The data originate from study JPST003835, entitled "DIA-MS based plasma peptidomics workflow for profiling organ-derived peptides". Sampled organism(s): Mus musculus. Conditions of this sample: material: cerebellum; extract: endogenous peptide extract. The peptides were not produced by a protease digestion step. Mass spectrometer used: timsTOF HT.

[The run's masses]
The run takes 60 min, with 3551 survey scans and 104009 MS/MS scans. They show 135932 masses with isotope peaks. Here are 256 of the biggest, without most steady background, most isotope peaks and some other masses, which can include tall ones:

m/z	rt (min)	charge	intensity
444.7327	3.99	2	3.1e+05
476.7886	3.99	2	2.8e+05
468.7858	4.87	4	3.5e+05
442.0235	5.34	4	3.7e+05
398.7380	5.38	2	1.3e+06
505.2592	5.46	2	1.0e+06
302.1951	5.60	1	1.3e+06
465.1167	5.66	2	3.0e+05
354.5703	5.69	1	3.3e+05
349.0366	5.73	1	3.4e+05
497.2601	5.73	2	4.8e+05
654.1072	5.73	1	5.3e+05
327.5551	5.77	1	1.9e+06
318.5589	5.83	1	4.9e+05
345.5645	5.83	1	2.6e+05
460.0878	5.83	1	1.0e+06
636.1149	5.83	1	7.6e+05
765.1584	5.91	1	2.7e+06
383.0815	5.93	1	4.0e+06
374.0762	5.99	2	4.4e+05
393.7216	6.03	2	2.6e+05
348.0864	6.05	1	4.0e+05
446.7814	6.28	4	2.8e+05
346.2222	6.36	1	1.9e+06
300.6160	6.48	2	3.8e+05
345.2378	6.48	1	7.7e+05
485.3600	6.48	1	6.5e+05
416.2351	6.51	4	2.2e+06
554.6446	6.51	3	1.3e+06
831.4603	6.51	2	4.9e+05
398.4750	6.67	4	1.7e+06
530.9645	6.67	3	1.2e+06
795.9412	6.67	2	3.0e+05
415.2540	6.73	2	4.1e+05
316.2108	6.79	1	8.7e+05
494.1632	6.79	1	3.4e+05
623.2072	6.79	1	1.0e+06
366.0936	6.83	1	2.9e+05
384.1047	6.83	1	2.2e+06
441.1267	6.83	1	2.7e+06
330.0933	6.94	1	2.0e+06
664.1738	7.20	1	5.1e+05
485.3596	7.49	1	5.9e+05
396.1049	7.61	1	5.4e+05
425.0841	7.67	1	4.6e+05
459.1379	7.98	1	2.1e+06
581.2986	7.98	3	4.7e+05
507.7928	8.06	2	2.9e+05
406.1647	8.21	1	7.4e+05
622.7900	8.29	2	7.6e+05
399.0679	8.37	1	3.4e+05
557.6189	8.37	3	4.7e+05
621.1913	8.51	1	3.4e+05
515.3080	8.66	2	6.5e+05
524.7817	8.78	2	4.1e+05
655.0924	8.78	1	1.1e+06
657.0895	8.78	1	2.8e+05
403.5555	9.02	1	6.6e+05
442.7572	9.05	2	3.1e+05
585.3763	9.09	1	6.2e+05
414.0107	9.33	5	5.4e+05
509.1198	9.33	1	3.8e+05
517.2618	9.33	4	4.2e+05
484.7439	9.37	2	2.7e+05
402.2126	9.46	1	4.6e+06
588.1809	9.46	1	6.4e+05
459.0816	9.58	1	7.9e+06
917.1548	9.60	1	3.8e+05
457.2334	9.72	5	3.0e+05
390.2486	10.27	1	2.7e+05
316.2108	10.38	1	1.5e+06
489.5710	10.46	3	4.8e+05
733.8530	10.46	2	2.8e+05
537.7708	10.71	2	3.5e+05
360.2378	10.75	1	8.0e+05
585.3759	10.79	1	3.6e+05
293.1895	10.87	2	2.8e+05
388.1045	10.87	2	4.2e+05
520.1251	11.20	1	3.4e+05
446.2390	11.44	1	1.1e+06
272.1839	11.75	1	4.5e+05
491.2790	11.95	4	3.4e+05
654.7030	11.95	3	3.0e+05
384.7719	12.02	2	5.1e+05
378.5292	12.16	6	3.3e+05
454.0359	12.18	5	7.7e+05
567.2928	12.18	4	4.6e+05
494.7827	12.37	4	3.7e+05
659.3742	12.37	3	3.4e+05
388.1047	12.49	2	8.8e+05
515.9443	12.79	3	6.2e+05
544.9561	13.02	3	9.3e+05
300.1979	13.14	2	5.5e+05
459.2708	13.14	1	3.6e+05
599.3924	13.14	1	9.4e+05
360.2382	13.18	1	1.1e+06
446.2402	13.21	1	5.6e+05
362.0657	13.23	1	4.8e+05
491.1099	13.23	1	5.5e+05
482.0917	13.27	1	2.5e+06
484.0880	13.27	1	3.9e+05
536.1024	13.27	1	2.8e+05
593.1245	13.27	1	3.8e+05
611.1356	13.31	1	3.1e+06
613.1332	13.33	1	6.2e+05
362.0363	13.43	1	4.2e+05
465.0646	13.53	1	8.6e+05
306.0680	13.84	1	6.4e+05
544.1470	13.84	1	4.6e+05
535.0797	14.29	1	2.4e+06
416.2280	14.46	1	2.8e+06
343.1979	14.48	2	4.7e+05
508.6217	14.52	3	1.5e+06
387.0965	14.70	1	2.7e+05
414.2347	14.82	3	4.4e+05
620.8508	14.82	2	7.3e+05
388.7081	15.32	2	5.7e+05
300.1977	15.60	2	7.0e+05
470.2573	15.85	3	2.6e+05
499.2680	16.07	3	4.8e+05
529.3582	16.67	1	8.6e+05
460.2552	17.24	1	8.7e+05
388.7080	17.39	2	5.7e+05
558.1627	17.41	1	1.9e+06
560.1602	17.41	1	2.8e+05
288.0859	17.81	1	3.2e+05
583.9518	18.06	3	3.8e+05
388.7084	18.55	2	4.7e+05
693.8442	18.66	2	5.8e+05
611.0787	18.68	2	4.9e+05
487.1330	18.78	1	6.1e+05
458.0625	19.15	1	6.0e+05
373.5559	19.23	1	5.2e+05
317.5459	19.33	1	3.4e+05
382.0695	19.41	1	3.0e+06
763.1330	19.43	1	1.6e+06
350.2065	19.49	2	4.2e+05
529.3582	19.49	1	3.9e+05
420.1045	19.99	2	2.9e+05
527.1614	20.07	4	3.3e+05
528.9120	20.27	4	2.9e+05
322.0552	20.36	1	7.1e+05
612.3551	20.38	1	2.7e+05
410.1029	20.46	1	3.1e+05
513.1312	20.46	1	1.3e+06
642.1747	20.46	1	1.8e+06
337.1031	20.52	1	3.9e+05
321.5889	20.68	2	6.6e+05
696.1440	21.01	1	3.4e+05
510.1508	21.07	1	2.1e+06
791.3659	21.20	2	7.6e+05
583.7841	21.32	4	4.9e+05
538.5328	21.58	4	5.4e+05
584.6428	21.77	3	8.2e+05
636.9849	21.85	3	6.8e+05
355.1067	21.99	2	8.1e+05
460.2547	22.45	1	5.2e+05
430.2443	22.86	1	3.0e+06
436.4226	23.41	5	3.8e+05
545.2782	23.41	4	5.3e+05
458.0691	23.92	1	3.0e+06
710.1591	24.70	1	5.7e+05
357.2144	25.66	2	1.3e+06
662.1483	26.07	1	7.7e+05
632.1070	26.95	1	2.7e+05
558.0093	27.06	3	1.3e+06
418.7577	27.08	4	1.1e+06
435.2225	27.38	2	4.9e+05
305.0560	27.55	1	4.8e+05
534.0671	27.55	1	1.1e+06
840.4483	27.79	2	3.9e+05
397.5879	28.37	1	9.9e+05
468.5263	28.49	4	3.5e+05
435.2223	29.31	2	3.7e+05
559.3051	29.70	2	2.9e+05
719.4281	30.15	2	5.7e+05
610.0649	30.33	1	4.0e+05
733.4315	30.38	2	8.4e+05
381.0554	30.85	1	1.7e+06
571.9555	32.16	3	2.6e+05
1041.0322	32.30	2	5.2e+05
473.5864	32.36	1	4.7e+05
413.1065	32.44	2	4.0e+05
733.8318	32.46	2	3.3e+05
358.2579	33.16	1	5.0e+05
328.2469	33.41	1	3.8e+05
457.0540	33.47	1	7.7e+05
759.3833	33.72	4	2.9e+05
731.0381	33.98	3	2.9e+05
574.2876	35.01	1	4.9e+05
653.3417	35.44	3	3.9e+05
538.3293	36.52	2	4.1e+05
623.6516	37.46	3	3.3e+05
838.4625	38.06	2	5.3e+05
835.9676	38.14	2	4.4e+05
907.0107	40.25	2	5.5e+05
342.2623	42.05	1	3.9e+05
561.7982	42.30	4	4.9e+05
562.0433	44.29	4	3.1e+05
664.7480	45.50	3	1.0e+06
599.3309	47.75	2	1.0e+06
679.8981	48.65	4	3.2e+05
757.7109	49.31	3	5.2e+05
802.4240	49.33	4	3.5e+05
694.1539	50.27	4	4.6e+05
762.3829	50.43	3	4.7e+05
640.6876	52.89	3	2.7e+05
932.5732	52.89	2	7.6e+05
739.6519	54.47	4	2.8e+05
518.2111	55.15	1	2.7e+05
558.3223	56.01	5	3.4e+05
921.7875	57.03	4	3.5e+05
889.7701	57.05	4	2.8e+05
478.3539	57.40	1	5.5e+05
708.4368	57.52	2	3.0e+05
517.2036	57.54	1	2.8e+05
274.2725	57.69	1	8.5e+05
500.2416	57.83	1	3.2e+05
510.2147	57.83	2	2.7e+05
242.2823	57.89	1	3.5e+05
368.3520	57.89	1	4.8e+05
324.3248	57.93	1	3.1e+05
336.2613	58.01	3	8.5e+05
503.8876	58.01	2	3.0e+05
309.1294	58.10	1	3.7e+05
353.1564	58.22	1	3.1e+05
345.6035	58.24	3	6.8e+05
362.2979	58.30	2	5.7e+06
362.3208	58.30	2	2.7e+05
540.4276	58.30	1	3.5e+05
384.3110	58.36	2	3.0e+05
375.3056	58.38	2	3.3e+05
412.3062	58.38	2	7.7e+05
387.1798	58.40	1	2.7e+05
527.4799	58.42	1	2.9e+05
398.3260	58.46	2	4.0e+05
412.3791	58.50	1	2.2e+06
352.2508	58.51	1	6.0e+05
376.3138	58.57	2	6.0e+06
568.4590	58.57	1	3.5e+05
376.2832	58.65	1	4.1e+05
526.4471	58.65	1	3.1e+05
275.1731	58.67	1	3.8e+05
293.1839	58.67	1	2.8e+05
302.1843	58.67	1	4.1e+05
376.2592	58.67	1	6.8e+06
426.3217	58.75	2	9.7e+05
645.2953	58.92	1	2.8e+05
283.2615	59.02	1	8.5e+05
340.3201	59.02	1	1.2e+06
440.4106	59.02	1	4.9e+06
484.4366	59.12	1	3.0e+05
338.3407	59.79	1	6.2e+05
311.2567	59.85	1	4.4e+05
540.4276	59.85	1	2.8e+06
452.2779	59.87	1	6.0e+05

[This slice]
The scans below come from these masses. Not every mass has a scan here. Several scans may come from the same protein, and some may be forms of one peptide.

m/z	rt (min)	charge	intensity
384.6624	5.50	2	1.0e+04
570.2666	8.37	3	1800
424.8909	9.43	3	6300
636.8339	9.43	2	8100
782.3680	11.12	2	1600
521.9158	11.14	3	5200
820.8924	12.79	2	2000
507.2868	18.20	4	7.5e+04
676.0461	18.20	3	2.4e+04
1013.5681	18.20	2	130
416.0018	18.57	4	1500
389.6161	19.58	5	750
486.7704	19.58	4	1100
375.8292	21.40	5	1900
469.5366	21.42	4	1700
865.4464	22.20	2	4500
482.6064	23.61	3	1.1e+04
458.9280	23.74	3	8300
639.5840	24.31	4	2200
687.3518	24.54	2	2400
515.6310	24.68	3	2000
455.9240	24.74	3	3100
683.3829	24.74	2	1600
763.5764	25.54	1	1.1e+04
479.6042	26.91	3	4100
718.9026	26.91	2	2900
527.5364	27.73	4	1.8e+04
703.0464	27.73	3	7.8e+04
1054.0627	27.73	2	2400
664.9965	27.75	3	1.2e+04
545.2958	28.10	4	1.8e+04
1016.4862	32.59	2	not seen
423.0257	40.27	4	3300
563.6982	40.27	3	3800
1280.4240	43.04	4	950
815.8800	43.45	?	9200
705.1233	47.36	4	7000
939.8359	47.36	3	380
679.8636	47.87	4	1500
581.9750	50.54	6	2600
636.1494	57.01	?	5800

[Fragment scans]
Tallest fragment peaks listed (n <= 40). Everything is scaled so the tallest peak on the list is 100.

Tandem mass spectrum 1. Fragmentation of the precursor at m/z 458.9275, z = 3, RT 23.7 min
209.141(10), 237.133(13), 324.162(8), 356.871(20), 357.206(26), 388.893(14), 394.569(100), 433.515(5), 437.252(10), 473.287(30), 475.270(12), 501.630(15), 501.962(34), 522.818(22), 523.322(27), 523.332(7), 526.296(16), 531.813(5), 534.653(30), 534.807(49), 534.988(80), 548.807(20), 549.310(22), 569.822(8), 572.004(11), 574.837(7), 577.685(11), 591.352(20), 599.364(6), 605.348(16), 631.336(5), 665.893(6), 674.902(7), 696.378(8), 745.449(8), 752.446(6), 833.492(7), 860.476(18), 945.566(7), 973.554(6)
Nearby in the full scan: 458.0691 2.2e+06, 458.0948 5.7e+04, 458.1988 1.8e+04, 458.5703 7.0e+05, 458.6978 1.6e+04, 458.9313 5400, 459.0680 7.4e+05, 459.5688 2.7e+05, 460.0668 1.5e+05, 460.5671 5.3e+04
Identified fragments:
696.38,y5+
526.30,y8++ +INK
569.82,y9++ +S
237.13,b2+ +HV
324.16,b3+ +S
437.25,b4+ +I
475.27,b8++
548.81,b9++ +F
605.35,b10++ +L
209.14,a2+
549.31,b9++ iso1
Possible sequences:
#1 HVSINKRNFLF (0.99)
Source protein: Leucine-rich glioma-inactivated protein 1 (Lgi1, Q9JIA1)

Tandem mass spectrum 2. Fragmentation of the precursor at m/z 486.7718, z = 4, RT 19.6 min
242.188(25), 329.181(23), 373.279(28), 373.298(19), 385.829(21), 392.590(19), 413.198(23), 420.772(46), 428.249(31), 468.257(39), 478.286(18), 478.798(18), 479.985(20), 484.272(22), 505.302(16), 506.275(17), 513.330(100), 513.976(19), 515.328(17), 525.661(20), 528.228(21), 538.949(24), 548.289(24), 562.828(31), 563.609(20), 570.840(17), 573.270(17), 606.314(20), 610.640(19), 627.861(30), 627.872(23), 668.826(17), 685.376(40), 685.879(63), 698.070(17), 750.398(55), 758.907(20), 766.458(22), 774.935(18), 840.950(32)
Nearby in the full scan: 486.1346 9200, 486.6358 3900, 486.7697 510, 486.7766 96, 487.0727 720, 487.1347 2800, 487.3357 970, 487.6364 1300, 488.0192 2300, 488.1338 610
Identified fragments:
373.28,y3+ +ILK
420.77,y7++
513.33,y9++ +GK
570.84,y10++ +D
627.86,y11++ +N
685.38,y12++ +D
758.91,y13++ +F
506.28,y13+++
329.18,b3+ +AKE
428.25,b4+ +V
242.19,y2-H2O+
750.40,y13-NH3++
468.26,internal PRVD
685.88,y12++ iso1
Possible sequences:
#1 AKEVFDNDGKPRVDILK (0.99)
Source protein: Protein phosphatase 3 catalytic subunit alpha (Ppp3ca, P63328)

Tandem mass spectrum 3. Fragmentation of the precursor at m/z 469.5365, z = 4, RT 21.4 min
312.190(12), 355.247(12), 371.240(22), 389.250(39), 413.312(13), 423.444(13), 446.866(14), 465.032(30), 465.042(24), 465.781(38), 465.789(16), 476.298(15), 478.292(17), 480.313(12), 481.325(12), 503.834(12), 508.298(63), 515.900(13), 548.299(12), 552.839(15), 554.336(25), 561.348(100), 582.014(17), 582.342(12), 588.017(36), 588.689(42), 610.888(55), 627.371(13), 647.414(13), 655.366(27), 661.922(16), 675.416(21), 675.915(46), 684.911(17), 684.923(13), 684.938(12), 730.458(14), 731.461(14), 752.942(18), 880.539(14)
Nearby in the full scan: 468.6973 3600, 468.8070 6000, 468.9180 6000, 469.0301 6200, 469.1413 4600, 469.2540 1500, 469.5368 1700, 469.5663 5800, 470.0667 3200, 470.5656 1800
Identified fragments:
389.25,y3+ +TLR
476.30,y8++
561.35,y10++ +GL
610.89,y11++ +V
752.94,y13++ +HF
554.34,y14+++ +R
588.02,y15+++ +T
371.24,b3+ +LTR
508.30,b4+ +H
655.37,b5+ +F
675.42,b12++
552.84,y10-NH3++
627.37,a5+
465.03,precursor-H2O++++
Possible sequences:
#1 LTRHFVGLRVLGHTLR (0.99)
Source protein: Voltage-gated potassium channel KCNC1 (Kcnc1, P15388) (or a close relative)

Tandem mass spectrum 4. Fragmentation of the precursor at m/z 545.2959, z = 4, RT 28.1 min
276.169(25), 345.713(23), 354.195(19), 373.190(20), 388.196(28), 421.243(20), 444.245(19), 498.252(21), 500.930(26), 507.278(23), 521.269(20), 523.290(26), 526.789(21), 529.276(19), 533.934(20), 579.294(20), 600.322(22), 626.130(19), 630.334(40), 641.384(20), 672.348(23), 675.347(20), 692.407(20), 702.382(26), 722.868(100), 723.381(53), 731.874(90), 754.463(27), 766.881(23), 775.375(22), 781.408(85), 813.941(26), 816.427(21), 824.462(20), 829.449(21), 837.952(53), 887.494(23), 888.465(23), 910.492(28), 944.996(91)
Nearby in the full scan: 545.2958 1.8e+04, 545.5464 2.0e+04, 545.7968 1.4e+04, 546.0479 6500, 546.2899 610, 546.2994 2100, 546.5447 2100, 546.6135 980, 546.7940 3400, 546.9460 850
Identified fragments:
829.45,y15++
521.27,b5+
731.87,b13++
781.41,b14++ +V
837.95,b15++ +I
887.49,b16++ +V
945.00,b17++ +D
630.33,b17+++
775.38,b8-H2O+
722.87,b13-H2O++
276.17,internal FK
Possible sequences:
#1 ASSFKGNTQIYKHVIVDLSA (0.90)
Source protein: Leucine-rich glioma-inactivated protein 1 (Lgi1, Q9JIA1)

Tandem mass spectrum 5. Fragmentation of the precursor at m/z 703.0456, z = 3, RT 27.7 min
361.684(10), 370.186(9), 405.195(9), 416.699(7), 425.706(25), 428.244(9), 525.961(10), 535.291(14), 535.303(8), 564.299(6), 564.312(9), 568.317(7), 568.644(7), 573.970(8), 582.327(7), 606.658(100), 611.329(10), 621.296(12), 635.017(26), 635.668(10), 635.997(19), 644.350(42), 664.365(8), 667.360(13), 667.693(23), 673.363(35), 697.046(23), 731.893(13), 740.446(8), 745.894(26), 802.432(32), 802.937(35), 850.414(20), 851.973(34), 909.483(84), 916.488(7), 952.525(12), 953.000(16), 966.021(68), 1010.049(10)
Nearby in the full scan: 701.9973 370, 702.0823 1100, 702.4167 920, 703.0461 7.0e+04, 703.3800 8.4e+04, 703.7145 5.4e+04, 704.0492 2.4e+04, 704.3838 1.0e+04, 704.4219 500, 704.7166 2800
Compared with scan 4, this peptide measures about 71.04 Da lighter. Shifted by that mass, divided by the ion's charge: that scan's b14++ to 745.89 (b13++ here), b15++ to 802.43 (b14++ here), b16++ to 851.97 (b15++ here), b17++ to 909.48 (b16++ here).
Identified fragments:
405.20,y4+
621.30,b6+
850.41,b8+ +TQ
425.71,b8++
745.89,b13++
802.43,b14++ +I
851.97,b15++ +V
909.48,b16++ +D
966.02,b17++ +L
564.31,y10-NH3++
416.70,b8-H2O++
697.05,precursor-H2O+++
802.94,b14++ iso1
Possible sequences:
#1 SSFKGNTQIYKHVIVDLSA (0.90)
Source protein: Leucine-rich glioma-inactivated protein 1 (Lgi1, Q9JIA1)

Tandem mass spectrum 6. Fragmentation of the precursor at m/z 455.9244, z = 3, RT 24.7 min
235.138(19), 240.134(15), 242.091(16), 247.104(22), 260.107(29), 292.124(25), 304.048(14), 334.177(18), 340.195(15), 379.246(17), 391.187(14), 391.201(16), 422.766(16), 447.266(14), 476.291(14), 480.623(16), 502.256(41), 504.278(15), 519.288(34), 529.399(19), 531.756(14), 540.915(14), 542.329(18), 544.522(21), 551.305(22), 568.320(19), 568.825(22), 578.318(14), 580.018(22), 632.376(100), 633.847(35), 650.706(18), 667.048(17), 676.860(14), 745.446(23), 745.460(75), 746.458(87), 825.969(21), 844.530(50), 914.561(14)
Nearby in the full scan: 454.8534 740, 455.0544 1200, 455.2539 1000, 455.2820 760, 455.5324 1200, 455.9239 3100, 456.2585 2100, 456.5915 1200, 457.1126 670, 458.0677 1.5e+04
Identified fragments:
391.19,y3+ +RES
519.29,y4+ +K
632.38,y5+ +L
745.46,y6+ +L
844.53,y7+ +V
422.77,y7++
568.32,y10++ +GAY
633.85,y11++ +M
502.26,y4-NH3+
260.11,internal MGA
334.18,internal AYV
391.20,internal GAYV
568.83,y10++ iso1
Possible sequences:
#1 VMGAYVLLKRES (0.99)
Source protein: Signal peptidase complex catalytic subunit SEC11C (Sec11c, Q9D8V7)

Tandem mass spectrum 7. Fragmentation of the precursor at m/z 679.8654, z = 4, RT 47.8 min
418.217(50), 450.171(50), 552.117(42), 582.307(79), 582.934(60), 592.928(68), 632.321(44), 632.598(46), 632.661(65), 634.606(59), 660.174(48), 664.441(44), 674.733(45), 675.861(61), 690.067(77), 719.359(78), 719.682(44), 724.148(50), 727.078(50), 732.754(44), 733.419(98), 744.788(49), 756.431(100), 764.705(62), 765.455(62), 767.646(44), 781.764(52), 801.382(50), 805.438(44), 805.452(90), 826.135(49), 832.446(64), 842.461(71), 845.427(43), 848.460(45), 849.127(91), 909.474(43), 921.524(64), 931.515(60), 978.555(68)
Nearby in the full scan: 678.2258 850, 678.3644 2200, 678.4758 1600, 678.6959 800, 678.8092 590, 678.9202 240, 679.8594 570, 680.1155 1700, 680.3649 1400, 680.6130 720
Identified fragments:
582.31,y4+
719.36,y5+ +H
832.45,y6+ +L
931.52,y7+ +V
732.75,y18+++
756.43,y19+++ +A
805.45,y20+++ +F
848.46,y21+++ +E
450.17,b3+ +[Acetyl]-MEF
Possible sequences:
#1 [Acetyl]-MEFAELIKTPRVDNVVLHRPFY (0.90)
Source protein: Myotubularin-related protein 9 (Mtmr9, Q9Z2D0)

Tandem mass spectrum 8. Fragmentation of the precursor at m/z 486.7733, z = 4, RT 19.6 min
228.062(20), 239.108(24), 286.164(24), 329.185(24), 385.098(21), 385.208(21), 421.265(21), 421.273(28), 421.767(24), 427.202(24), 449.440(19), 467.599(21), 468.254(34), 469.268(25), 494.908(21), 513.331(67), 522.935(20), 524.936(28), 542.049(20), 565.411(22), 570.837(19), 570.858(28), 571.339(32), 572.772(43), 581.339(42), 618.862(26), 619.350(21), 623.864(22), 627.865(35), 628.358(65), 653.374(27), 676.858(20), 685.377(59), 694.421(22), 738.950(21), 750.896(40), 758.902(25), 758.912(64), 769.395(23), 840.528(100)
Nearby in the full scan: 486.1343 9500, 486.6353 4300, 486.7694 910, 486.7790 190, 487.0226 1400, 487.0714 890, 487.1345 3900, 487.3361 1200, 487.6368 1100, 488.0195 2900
Same precursor as scan 2 and at about the same time. Recurring here: that scan's b3+, y9++, y10++, y11++, y12++ and y13++.
Identified fragments:
840.53,y7+
513.33,y9++ +GK
570.84,y10++ +D
627.87,y11++ +N
685.38,y12++ +D
758.91,y13++ +F
329.19,b3+ +AKE
618.86,y11-H2O++
619.35,y11-NH3++
676.86,y12-NH3++
581.34,internal PRVDI
Possible sequences:
#1 AKEVFDNDGKPRVDILK (0.90)
Source protein: Protein phosphatase 3 catalytic subunit alpha (Ppp3ca, P63328)

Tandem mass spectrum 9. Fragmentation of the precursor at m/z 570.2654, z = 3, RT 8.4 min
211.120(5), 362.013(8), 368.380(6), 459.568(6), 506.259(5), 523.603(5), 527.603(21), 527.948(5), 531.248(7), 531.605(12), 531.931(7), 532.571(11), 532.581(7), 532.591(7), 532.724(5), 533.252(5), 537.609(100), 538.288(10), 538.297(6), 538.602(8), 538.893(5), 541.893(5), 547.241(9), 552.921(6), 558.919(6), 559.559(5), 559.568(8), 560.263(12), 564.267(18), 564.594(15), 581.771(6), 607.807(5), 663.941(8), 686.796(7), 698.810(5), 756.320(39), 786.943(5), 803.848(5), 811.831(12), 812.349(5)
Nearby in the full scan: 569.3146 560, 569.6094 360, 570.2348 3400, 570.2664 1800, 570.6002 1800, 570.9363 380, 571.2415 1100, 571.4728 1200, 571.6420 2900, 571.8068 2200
Identified fragments: nothing assigned
Possible sequences: no confident match

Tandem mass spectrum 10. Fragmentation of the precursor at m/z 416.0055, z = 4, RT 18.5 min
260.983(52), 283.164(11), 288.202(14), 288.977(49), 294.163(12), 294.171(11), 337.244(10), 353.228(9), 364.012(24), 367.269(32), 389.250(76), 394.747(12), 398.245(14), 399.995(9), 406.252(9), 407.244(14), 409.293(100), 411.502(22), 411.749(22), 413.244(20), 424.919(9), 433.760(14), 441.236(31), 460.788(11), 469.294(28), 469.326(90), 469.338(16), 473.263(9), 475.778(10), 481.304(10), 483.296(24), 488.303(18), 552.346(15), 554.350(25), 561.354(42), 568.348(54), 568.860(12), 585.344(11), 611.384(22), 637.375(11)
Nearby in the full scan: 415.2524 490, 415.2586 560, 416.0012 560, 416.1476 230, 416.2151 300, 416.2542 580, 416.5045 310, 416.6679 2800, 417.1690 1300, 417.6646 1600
Against scan 3, this peptide measures about 214.12 Da lighter. The peaks in common include scan 3's y3+ and y10++. Shifted by that mass, divided by the ion's charge: that scan's b4+ to 294.17 (b2+ here), b5+ to 441.24 (b3+ here), b12++ to 568.35 (b10++ here).
Identified fragments:
288.20,y2+ +LR
389.25,y3+ +T
398.25,y7++
561.35,y10++ +GLR
294.17,b2+ +RH
441.24,b3+ +F
433.76,b7++
483.30,b8++ +V
568.35,b10++ +LG
424.92,b11+++ +H
283.16,y5-H2O++
552.35,y10-H2O++
413.24,a3+
411.50,precursor-H2O++++
411.75,precursor-NH3++++
407.24,internal VLGH
Possible sequences:
#1 RHFVGLRVLGHTLR (0.99)
Source protein: Voltage-gated potassium channel KCNC1 (Kcnc1, P15388) (or a close relative)

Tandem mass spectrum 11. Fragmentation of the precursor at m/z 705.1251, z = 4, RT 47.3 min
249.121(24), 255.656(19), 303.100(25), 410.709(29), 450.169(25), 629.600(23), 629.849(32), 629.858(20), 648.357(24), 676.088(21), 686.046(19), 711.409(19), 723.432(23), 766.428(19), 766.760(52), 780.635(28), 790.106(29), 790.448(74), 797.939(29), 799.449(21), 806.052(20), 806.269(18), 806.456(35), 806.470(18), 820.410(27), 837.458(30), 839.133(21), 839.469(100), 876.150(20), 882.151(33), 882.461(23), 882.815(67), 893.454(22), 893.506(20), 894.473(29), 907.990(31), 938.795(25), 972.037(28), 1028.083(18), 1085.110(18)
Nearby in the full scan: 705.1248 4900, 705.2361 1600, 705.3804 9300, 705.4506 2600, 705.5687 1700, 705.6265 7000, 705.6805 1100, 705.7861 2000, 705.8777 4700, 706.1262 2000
Compared with scan 7, this peptide measures about 101.04 Da heavier. The peaks in common include scan 7's b3+. Moved by the same mass, divided by the ion's charge: that scan's y5+ to 820.41 (y6+ here), y18+++ to 766.43 (y19+++ here), y19+++ to 790.11 (y20+++ here), y20+++ to 839.13 (y21+++ here), y21+++ to 882.15 (y22+++ here).
Identified fragments:
820.41,y6+
410.71,y6++
1028.08,y17++
766.43,y19+++ +EL
790.11,y20+++ +A
839.13,y21+++ +F
629.60,y21++++
882.15,y22+++ +E
303.10,b2+ +[Acetyl]-ME
450.17,b3+ +F
893.45,b15++
629.85,y21++++ iso1
Possible sequences:
#1 [Acetyl]-MEFAELIKTPRVDNVVLHRPFYT (0.90)
Source protein: Myotubularin-related protein 9 (Mtmr9, Q9Z2D0)

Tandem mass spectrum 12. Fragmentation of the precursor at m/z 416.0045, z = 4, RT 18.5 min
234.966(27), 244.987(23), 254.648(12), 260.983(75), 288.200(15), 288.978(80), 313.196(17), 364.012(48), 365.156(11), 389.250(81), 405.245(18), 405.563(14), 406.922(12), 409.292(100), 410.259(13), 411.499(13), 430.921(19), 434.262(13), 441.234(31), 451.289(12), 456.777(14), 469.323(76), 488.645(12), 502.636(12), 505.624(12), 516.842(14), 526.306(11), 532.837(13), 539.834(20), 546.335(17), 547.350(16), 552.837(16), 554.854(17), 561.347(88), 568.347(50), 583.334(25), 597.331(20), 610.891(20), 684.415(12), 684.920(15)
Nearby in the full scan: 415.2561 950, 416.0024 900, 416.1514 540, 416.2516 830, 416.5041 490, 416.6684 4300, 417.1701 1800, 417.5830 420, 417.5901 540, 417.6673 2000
The same precursor as scan 10 and at about the same time. The peaks in common include that scan's b3+, b10++, y2+, y3+ and y10++.
Identified fragments:
288.20,y2+ +LR
389.25,y3+ +T
526.31,y4+ +H
583.33,y5+ +G
532.84,y9++
561.35,y10++ +G
610.89,y11++ +V
684.42,y12++ +F
441.23,b3+ +RHF
597.33,b5+ +VG
539.83,b9++
568.35,b10++ +G
254.65,y4-H2O++
552.84,y10-NH3++
411.50,precursor-H2O++++
684.92,y12++ iso1
Possible sequences:
#1 RHFVGLRVLGHTLR (0.99)
Source protein: Voltage-gated potassium channel KCNC1 (Kcnc1, P15388) (or a close relative)

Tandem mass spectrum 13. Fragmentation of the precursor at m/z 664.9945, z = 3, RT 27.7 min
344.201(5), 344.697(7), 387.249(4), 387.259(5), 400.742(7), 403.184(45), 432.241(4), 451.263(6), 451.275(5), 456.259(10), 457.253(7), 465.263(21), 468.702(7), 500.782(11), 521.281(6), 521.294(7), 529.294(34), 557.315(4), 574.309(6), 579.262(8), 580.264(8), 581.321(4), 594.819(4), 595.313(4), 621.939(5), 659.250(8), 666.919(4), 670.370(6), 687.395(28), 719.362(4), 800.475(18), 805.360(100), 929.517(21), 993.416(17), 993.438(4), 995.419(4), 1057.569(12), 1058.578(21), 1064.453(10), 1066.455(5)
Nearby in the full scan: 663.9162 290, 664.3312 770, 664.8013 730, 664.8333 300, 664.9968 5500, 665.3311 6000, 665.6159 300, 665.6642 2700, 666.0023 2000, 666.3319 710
Identified fragments:
579.26,y5+
805.36,y7+ +PE
403.18,y7++
468.70,y8++ +M
993.42,y9+ +G
1064.45,y10+ +A
432.24,b3+ +QFR
574.31,b5+ +AA
687.40,b6+ +L
344.20,b6++
800.48,b7+ +L
400.74,b7++
929.52,b8+ +E
465.26,b8++
500.78,b9++ +A
1057.57,b10+ +G
529.29,b10++
594.82,b11++ +M
670.37,b6-NH3+
456.26,b8-H2O++
659.25,internal PESTED
Possible sequences:
#1 QFRAALLEAGMPESTEDK (0.99)
Source protein: (E3-independent) E2 ubiquitin-conjugating enzyme UBE2O (Ube2o, Q6ZPJ3)

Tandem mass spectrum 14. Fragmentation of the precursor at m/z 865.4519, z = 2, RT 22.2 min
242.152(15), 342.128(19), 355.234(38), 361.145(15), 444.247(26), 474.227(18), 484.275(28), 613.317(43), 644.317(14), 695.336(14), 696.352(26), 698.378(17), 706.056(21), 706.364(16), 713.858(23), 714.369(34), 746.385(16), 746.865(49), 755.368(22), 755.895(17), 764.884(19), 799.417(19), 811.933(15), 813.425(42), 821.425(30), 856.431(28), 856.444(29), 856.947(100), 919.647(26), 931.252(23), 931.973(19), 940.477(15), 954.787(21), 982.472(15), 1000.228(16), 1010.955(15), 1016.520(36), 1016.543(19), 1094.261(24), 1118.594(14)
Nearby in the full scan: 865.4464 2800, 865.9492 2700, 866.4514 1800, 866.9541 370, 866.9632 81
Identified fragments:
1016.52,y9+
242.15,b2+ +QL
355.23,b3+ +L
484.28,b4+ +E
613.32,b5+ +E
714.37,b6+ +T
940.48,b8+ +PE
713.86,b12++
696.35,b6-H2O+
755.37,b13-H2O++
811.93,b14-H2O++
856.44,precursor-H2O++
856.95,precursor-NH3++
444.25,internal QTTI
Possible sequences:
#1 QLLEETPEEKQTTIA (0.99)
Source protein: Platelet-activating factor acetylhydrolase IB subunit alpha2 (Pafah1b2, Q61206)

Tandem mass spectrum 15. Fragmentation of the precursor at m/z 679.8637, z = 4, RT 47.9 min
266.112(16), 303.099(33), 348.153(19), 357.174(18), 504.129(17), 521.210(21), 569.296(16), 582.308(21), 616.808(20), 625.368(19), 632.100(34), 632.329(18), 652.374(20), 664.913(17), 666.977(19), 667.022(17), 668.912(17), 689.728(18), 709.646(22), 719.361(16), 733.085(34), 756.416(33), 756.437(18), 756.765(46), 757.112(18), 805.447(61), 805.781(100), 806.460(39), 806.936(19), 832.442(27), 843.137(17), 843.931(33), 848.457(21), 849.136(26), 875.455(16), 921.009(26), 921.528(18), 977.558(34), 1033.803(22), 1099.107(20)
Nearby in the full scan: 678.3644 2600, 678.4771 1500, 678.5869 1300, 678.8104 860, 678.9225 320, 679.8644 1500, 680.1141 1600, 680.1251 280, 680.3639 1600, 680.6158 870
The same precursor as scan 7 and at about the same time. Shared peaks include scan 7's y4+, y5+, y6+, y19+++, y20+++ and y21+++.
Identified fragments:
582.31,y4+
719.36,y5+ +H
832.44,y6+ +L
921.01,y15++
977.56,y16++ +I
689.73,y17+++ +L
756.44,y19+++ +AE
805.45,y20+++ +F
848.46,y21+++ +E
303.10,b2+ +[Acetyl]-ME
521.21,b4+ +FA
843.93,b14++
348.15,internal EFA
756.77,y19+++ iso1
805.78,y20+++ iso1
Possible sequences:
#1 [Acetyl]-MEFAELIKTPRVDNVVLHRPFY (0.99)
Source protein: Myotubularin-related protein 9 (Mtmr9, Q9Z2D0)

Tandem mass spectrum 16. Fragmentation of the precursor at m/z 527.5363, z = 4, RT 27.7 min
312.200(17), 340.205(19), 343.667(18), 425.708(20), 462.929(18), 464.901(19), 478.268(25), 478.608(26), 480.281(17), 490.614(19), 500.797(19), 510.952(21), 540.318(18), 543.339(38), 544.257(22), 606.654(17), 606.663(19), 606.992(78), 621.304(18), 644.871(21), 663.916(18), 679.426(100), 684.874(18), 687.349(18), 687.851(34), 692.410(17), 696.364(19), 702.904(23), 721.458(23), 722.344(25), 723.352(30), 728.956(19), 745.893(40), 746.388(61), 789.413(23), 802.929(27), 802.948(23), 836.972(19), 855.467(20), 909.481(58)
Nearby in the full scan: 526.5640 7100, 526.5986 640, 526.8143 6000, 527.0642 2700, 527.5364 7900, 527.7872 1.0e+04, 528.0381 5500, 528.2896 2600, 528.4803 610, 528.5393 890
Same neutral mass as scan 5, in a different charge state and at about the same time. Recurring here: scan 5's b6+, b8++, b13++ and b16++.
Identified fragments:
621.30,b6+
722.34,b7+ +T
425.71,b8++ +Q
696.36,b12++
745.89,b13++ +V
909.48,b16++ +IVD
606.65,b16+++
684.87,y12-NH3++
687.35,b12-H2O++
687.85,b12-NH3++
746.39,b13++ iso1
Possible sequences:
#1 SSFKGNTQIYKHVIVDLSA (0.90)
Source protein: Leucine-rich glioma-inactivated protein 1 (Lgi1, Q9JIA1)

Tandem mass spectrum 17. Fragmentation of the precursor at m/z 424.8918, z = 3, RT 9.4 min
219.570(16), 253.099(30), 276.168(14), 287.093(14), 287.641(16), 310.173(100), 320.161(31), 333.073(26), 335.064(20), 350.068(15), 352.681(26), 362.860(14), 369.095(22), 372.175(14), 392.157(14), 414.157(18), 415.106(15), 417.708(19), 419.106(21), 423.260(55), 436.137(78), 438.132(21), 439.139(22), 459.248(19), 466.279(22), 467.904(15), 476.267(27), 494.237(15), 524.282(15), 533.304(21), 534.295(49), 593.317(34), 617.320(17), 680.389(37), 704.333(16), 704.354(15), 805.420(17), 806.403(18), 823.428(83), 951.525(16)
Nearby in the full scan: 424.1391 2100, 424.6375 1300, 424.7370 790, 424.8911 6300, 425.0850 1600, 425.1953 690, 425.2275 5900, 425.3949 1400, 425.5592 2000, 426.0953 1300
Identified fragments:
310.17,y2+ +YK
423.26,y3+ +I
276.17,y4++ +Q
823.43,y7+ +GNT
951.53,y8+ +K
476.27,y8++
593.32,y10++ +SF
533.30,y4-H2O+
534.30,y4-NH3+
805.42,y7-H2O+
806.40,y7-NH3+
704.33,b7-H2O+
Possible sequences:
#1 SSFKGNTQIYK (0.99)
Source protein: Leucine-rich glioma-inactivated protein 1 (Lgi1, Q9JIA1)

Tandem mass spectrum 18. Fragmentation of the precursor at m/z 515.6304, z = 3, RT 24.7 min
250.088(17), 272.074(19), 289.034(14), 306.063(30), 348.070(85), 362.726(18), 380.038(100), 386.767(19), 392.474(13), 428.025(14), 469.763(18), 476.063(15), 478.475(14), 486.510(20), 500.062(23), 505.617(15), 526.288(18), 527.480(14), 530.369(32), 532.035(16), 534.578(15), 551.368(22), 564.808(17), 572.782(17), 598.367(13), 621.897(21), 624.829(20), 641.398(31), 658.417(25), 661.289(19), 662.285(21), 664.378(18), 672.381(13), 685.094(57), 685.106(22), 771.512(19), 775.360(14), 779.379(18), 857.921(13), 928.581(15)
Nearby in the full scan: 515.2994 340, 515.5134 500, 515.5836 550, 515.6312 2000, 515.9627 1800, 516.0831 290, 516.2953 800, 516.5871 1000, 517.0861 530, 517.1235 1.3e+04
Identified fragments:
530.37,y5+
771.51,y7+ +IQ
621.90,y11++
661.29,b5+
641.40,y6-NH3+
Possible sequences:
#1 [Acetyl]-MEKTELIQKAKLA (0.90)
Source protein: 14-3-3 protein theta (Ywhaq, P68254)

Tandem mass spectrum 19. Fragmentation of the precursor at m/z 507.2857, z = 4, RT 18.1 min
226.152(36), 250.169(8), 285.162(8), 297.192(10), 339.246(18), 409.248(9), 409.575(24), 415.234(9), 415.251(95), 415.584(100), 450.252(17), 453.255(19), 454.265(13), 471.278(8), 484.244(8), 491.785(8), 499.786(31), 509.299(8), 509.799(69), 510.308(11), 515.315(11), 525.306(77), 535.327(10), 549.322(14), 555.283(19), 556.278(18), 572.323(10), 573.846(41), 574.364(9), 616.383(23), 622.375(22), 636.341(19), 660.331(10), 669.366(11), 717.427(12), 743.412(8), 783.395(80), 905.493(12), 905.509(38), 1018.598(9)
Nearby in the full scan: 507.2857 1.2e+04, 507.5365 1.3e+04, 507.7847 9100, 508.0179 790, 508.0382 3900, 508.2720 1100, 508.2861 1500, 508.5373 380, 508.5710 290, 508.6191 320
Identified fragments:
616.38,y5+
717.43,y6+ +T
905.51,y8+ +ST
453.26,y8++
1018.60,y9+ +L
509.80,y9++
573.85,y10++ +K
622.38,y11++ +P
415.25,y11+++
484.24,b4+
555.28,b5+ +A
783.40,b7+ +ID
297.19,internal PKA
454.27,internal IDPK
525.31,internal PKAID
415.58,y11+++ iso1
Possible sequences:
#1 [Acetyl]-SEPKAIDPKLSTTDRVVK (0.90)
Source protein: Protein phosphatase 3 catalytic subunit alpha (Ppp3ca, P63328)

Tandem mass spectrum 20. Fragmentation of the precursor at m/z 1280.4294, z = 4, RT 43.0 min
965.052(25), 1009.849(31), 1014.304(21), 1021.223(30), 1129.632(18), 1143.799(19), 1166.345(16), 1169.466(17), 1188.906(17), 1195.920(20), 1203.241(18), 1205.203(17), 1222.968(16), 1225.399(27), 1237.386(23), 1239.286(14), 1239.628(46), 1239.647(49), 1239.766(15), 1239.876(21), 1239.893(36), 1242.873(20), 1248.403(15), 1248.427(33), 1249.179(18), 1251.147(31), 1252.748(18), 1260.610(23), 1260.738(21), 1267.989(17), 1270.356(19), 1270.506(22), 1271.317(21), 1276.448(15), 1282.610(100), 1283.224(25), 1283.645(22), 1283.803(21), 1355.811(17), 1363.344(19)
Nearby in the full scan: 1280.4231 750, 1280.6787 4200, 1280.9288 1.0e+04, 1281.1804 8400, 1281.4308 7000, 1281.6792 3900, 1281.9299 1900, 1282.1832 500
Identified fragments: nothing assigned
Possible sequences: no confident match

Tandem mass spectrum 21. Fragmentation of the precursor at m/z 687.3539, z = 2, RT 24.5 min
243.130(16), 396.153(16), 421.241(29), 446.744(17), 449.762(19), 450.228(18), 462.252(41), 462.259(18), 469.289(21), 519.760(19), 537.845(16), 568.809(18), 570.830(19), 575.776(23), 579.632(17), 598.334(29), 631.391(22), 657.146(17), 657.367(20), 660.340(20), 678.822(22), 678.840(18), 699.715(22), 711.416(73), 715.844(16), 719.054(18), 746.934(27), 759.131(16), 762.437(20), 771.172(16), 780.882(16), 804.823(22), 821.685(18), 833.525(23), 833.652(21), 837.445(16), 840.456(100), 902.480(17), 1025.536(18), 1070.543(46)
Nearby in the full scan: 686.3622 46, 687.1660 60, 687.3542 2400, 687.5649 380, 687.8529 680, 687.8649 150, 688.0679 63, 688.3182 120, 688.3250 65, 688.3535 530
Identified fragments:
469.29,b4+
598.33,b5+ +E
711.42,b6+ +L
840.46,b7+ +E
1070.54,b9+ +TE
462.25,b8-H2O++
678.84,precursor-NH3++
Possible sequences:
#1 RQLAELETEDGL (0.90)
Source protein: Myotubularin-related protein 9 (Mtmr9, Q9Z2D0)

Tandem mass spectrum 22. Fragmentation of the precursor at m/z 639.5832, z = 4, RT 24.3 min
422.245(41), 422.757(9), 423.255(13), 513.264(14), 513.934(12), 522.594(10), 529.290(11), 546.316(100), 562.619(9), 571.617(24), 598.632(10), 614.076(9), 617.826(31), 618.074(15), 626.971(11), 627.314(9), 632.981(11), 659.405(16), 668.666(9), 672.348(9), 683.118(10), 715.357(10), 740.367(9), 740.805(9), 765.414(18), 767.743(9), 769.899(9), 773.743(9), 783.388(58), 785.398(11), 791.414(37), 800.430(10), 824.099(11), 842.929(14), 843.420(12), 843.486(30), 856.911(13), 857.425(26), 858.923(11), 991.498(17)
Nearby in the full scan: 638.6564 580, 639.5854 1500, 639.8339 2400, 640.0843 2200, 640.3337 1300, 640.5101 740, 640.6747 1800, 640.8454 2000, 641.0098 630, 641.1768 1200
Identified fragments:
546.32,y4+
659.41,y5+ +L
843.49,y7+ +PS
422.25,y7++
800.43,y14++
617.83,y22++++
783.39,b15++
522.59,b15+++
856.91,b16++ +F
571.62,b16+++
632.98,b18+++ +PS
529.29,y4-NH3+
618.07,y22++++ iso1
Possible sequences:
#1 SPAARVNMEAGTRSHFPSLPQRF-[Amidated] (0.60)
Source protein: Pro-FMRFamide-related neuropeptide VF (Npvf, Q9ESQ8), if the peptide is right

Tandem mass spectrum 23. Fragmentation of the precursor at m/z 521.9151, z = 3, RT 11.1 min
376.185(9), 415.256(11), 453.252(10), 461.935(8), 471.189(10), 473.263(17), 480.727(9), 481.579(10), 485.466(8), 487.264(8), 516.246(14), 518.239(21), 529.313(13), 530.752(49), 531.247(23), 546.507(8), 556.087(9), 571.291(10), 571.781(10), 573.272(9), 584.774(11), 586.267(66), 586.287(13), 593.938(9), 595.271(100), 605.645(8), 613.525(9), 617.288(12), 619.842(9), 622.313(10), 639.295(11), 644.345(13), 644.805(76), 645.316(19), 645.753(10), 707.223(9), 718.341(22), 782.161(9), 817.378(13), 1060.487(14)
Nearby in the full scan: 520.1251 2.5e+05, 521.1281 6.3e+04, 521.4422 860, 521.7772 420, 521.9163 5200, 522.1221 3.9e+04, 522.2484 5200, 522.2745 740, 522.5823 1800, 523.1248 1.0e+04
Identified fragments:
529.31,y4+
1060.49,y9+
530.75,y9++
595.27,y10++ +E
644.81,y11++ +V
718.34,y12++ +F
586.27,y10-H2O++
516.25,precursor-NH3+++
376.19,internal FVE
Possible sequences:
#1 GAFVETDDAERKPE (0.90)
Source protein: Pro-FMRFamide-related neuropeptide VF (Npvf, Q9ESQ8)

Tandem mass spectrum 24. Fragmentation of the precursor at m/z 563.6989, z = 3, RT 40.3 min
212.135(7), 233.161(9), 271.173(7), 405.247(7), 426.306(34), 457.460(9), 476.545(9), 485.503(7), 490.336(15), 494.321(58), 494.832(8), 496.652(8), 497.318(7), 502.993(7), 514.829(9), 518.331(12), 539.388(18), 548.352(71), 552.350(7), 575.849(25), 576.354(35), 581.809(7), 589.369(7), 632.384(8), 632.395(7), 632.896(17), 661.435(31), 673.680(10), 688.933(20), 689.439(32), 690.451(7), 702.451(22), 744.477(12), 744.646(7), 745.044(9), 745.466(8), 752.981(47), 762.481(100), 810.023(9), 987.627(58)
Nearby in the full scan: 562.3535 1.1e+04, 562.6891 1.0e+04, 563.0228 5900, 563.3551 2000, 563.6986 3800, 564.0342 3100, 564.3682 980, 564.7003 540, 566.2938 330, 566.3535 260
Identified fragments:
548.35,y4+
661.44,y5+ +L
762.48,y6+ +T
987.63,y8+ +PK
494.32,y8++
575.85,y9++ +Y
632.40,y10++ +L
688.93,y11++ +I
752.98,y12++ +K
426.31,b4+
539.39,b5+ +L
702.45,b6+ +Y
514.83,b9++ +PKT
271.17,y2-NH3+
744.48,y6-H2O+
518.33,internal KILY
576.35,y9++ iso1
689.44,y11++ iso1
Possible sequences:
#1 ALKILYPKTLFLLR (0.99)
Source protein: Protein phosphatase 3 catalytic subunit alpha (Ppp3ca, P63328)

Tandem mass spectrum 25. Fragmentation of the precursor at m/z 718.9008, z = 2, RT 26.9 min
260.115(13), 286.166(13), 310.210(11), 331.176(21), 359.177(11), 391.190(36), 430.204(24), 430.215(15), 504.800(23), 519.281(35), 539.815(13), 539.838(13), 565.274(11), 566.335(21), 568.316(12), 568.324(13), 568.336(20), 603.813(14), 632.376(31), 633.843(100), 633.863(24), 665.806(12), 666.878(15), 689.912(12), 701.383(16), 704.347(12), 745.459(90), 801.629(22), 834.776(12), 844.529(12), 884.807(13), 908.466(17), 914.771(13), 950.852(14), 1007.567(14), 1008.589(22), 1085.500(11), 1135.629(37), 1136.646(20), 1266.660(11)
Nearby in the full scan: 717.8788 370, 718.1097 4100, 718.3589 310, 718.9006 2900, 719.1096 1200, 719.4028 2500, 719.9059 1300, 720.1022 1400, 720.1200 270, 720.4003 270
Relative to scan 6, this peptide measures about 71.04 Da heavier. Shared peaks include that scan's y3+, y4+, y5+, y6+, y7+, y10++ and y11++.
Identified fragments:
391.19,y3+ +RES
519.28,y4+ +K
632.38,y5+ +L
745.46,y6+ +L
844.53,y7+ +V
539.82,y9++ +AY
1135.63,y10+ +G
568.32,y10++
633.84,y11++ +M
359.18,b4+
430.22,b5+ +A
331.18,a4+
Possible sequences:
#1 AVMGAYVLLKRES (0.99)
Source protein: Signal peptidase complex catalytic subunit SEC11C (Sec11c, Q9D8V7)

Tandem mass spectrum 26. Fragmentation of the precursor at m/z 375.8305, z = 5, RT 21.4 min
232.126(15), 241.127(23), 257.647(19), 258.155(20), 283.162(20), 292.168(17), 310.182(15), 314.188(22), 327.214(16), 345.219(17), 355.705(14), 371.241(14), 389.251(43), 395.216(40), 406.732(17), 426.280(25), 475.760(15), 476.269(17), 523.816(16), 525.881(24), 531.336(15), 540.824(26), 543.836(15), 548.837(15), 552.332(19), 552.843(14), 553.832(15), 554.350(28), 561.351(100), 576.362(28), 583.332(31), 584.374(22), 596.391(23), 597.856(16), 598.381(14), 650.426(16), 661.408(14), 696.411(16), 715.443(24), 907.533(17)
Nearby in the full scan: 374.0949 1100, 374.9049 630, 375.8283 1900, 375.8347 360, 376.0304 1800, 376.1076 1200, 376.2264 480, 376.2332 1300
Same neutral mass as scan 3, at another charge and at about the same time. Recurring here: scan 3's b3+, y3+ and y10++.
Identified fragments:
389.25,y3+ +TLR
583.33,y5+ +GH
292.17,y5++
696.41,y6+ +L
561.35,y10++
371.24,b3+ +LTR
540.82,b9++
283.16,y5-H2O++
552.84,y10-NH3++
327.21,internal GLR
395.22,internal TRH
426.28,internal VGLR
Possible sequences:
#1 LTRHFVGLRVLGHTLR (0.90)
Source protein: Voltage-gated potassium channel KCNC1 (Kcnc1, P15388) (or a close relative)

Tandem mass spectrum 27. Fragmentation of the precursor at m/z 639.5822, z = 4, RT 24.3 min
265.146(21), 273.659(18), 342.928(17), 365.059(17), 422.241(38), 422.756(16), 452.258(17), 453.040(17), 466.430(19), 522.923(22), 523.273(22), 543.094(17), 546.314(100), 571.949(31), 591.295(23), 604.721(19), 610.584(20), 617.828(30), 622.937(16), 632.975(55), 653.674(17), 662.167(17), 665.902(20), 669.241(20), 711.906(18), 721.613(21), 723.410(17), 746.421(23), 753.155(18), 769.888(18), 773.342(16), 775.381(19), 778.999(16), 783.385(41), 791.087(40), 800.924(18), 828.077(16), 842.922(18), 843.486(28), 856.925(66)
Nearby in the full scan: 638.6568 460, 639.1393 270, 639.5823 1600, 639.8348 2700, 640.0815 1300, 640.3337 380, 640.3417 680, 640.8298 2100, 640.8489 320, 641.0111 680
Identified fragments:
546.31,y4+
273.66,y4++
746.42,y6+ +SL
843.49,y7+ +P
422.24,y7++
791.09,y21+++
783.39,b15++
856.93,b16++ +F
632.98,b18+++ +PS
265.15,y4-NH3++
Possible sequences:
#1 SPAARVNMEAGTRSHFPSLPQRF-[Amidated] (0.90)
Source protein: Pro-FMRFamide-related neuropeptide VF (Npvf, Q9ESQ8)

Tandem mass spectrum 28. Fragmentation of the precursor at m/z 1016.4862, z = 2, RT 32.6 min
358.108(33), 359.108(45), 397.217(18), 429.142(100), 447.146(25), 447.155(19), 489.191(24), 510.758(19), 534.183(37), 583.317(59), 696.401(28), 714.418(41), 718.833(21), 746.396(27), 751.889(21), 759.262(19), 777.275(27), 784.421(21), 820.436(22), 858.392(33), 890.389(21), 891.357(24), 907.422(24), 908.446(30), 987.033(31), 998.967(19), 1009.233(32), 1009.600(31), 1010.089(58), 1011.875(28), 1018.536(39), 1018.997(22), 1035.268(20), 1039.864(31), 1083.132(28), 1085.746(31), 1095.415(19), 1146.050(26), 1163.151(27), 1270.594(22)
Identified fragments:
714.42,y7+
447.16,b4+
534.18,b5+ +S
777.28,b7+ +QD
907.42,b17++
696.40,y7-H2O+
784.42,y8-NH3+
358.11,b3-H2O+
429.14,b4-H2O+
759.26,b7-H2O+
397.22,internal PNKG
Possible sequences:
#1 [Acetyl]-MDSASQDINLNSPNKGVLS (0.90)
Source protein: Tumor protein D54 (Tpd52l2, Q9CYZ2)

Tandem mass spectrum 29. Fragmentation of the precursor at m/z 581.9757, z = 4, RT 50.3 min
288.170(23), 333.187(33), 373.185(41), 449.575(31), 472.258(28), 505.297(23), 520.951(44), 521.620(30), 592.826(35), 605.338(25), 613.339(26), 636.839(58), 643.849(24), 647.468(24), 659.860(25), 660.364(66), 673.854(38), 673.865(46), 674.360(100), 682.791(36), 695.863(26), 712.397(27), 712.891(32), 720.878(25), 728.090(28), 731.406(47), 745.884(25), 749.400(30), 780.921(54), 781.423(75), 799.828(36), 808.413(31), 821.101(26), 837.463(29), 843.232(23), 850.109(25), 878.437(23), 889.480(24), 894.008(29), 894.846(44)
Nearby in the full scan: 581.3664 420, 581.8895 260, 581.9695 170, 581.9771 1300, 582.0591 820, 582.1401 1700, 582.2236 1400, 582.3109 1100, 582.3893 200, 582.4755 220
Identified fragments: nothing assigned
Possible sequences: unknown

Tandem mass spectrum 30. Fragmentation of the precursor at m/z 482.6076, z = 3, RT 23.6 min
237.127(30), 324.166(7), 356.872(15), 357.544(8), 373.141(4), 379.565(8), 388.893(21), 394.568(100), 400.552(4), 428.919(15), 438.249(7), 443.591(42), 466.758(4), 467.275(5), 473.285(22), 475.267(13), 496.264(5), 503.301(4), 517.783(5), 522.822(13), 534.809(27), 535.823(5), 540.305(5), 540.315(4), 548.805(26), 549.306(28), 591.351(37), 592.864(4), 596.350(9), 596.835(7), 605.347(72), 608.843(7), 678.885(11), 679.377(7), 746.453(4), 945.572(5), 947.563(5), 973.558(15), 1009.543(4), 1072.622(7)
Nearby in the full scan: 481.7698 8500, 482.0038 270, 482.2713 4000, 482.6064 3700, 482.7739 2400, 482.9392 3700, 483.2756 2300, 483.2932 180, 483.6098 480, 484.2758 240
Relative to scan 1, this peptide measures about 71.04 Da heavier. Shared peaks include that scan's b3+, b8++, b9++ and b10++.
Identified fragments:
237.13,y2+ +FA
1009.54,y8+
324.17,b3+ +HVS
679.38,b6+ +INK
475.27,b8++ +RN
548.81,b9++ +F
605.35,b10++ +L
678.89,b11++ +F
466.76,b8-NH3++
596.35,b10-H2O++
596.84,b10-NH3++
549.31,b9++ iso1
Possible sequences:
#1 HVSINKRNFLFA (0.99)
Source protein: Leucine-rich glioma-inactivated protein 1 (Lgi1, Q9JIA1)

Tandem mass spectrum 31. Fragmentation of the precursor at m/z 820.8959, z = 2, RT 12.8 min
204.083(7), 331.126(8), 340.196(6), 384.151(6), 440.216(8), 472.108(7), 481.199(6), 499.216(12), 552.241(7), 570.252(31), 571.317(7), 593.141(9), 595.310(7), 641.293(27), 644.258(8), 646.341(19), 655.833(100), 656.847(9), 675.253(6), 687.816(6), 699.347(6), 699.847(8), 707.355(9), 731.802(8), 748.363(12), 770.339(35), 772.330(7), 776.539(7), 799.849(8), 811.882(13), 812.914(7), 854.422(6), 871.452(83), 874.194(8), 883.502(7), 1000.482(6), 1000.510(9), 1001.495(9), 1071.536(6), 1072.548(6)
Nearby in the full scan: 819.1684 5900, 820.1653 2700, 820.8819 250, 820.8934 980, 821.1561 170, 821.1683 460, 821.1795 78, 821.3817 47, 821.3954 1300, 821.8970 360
Identified fragments:
646.34,y5+
871.45,y8+ +PGA
1071.54,y10+ +AE
655.83,y13++ +PAA
699.35,y14++ +S
331.13,b4+
499.22,b6+ +PA
570.25,b7+ +A
641.29,b8+ +A
770.34,b9+ +E
854.42,y8-NH3+
552.24,b7-H2O+
811.88,precursor-H2O++
440.22,internal PAAAE
699.85,y14++ iso1
1072.55,y10+ iso1
Possible sequences:
#1 GDASPAAAEPGAKEELQ (0.90)
Source protein: Myristoylated alanine-rich C-kinase substrate (Marcks, P26645)

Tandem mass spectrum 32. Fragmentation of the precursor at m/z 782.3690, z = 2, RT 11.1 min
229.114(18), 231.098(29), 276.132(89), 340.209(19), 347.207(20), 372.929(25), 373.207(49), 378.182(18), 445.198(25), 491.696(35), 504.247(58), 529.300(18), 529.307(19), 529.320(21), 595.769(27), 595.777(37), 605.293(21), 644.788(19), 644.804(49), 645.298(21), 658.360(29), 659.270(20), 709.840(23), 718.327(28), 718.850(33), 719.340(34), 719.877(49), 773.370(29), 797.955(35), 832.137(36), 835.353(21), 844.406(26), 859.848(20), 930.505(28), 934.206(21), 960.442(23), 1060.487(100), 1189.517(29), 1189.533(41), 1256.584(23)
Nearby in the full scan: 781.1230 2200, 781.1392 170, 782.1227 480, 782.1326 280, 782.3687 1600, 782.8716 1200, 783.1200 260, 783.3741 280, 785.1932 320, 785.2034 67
The same neutral mass as scan 23, at another charge and at about the same time. Shared peaks include that scan's y4+, y9+, y11++ and y12++.
Identified fragments:
373.21,y3+ +KPE
529.31,y4+ +R
658.36,y5+ +E
844.41,y7+ +DA
1060.49,y9+ +TD
1189.53,y10+ +E
644.80,y11++ +V
718.33,y12++ +F
276.13,b3+ +GAF
504.25,b5+ +VE
605.29,b6+ +T
835.35,b8+ +DD
773.37,precursor-H2O++
231.10,internal ET
Possible sequences:
#1 GAFVETDDAERKPE (0.99)
Source protein: Pro-FMRFamide-related neuropeptide VF (Npvf, Q9ESQ8)

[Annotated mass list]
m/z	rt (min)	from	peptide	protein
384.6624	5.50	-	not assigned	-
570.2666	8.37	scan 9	not assigned	-
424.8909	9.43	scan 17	SSFKGNTQIYK	Lgi1
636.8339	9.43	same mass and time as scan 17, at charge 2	SSFKGNTQIYK	Lgi1
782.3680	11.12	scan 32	GAFVETDDAERKPE	Npvf
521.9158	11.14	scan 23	GAFVETDDAERKPE	Npvf
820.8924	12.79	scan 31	GDASPAAAEPGAKEELQ	Marcks
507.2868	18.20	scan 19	[Acetyl]-SEPKAIDPKLSTTDRVVK	Ppp3ca
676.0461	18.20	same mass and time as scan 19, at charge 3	[Acetyl]-SEPKAIDPKLSTTDRVVK	Ppp3ca
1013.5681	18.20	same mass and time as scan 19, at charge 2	[Acetyl]-SEPKAIDPKLSTTDRVVK	Ppp3ca
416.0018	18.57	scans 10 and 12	RHFVGLRVLGHTLR	Kcnc1 (or a close relative)
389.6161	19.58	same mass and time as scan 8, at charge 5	AKEVFDNDGKPRVDILK	Ppp3ca
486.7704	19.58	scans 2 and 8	AKEVFDNDGKPRVDILK	Ppp3ca
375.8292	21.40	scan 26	LTRHFVGLRVLGHTLR	Kcnc1 (or a close relative)
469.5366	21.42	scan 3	LTRHFVGLRVLGHTLR	Kcnc1 (or a close relative)
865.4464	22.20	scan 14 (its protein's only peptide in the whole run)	QLLEETPEEKQTTIA	Pafah1b2 (rests on one peptide)
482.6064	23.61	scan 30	HVSINKRNFLFA	Lgi1
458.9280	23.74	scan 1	HVSINKRNFLF	Lgi1
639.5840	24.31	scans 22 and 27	SPAARVNMEAGTRSHFPSLPQRF-[Amidated]	Npvf
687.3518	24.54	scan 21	RQLAELETEDGL	Mtmr9
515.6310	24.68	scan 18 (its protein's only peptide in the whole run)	[Acetyl]-MEKTELIQKAKLA	Ywhaq (rests on one peptide)
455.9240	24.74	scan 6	VMGAYVLLKRES	Sec11c
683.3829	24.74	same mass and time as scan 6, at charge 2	VMGAYVLLKRES	Sec11c
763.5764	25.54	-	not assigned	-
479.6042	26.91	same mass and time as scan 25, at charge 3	AVMGAYVLLKRES	Sec11c
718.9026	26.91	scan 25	AVMGAYVLLKRES	Sec11c
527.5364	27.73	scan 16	SSFKGNTQIYKHVIVDLSA	Lgi1
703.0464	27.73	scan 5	SSFKGNTQIYKHVIVDLSA	Lgi1
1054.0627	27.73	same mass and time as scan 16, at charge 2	SSFKGNTQIYKHVIVDLSA	Lgi1
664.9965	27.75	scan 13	QFRAALLEAGMPESTEDK	Ube2o
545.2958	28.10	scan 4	ASSFKGNTQIYKHVIVDLSA	Lgi1
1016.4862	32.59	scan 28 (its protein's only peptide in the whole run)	[Acetyl]-MDSASQDINLNSPNKGVLS	Tpd52l2 (rests on one peptide)
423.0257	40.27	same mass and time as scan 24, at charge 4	ALKILYPKTLFLLR	Ppp3ca
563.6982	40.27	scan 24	ALKILYPKTLFLLR	Ppp3ca
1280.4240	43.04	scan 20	not assigned	-
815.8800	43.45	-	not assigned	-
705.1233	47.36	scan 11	[Acetyl]-MEFAELIKTPRVDNVVLHRPFYT	Mtmr9
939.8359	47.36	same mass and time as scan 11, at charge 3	[Acetyl]-MEFAELIKTPRVDNVVLHRPFYT	Mtmr9
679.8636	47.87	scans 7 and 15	[Acetyl]-MEFAELIKTPRVDNVVLHRPFY	Mtmr9
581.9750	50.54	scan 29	not assigned	-
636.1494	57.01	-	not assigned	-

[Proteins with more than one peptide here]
- Scans 1, 4, 5, 16, 17 and 30: 5 peptides of Leucine-rich glioma-inactivated protein 1 (Lgi1, Q9JIA1). These scans cover residues 527-557 of its 557 residues.
- Scans 2, 8, 19 and 24: 3 peptides of Protein phosphatase 3 catalytic subunit alpha (Ppp3ca, P63328). These scans cover residues 2-19, 31-47 and 135-148 of its 521 residues.
- Scans 3, 10, 12 and 26: 2 peptides of Voltage-gated potassium channel KCNC1 (Kcnc1, P15388). These scans cover residues 324-339 of its 511 residues. Each could also come from a close relative.
- Scans 6 and 25: 2 peptides of Signal peptidase complex catalytic subunit SEC11C (Sec11c, Q9D8V7). These scans cover residues 180-192 of its 192 residues.
- Scans 7, 11, 15 and 21: 3 peptides of Myotubularin-related protein 9 (Mtmr9, Q9Z2D0). These scans cover residues 1-23 and 534-545 of its 545 residues.
- Scans 23, 27 and 32: 2 peptides of Pro-FMRFamide-related neuropeptide VF (Npvf, Q9ESQ8). These scans cover residues 103-125 and 174-187 of its 188 residues. Scan 22 may belong here too.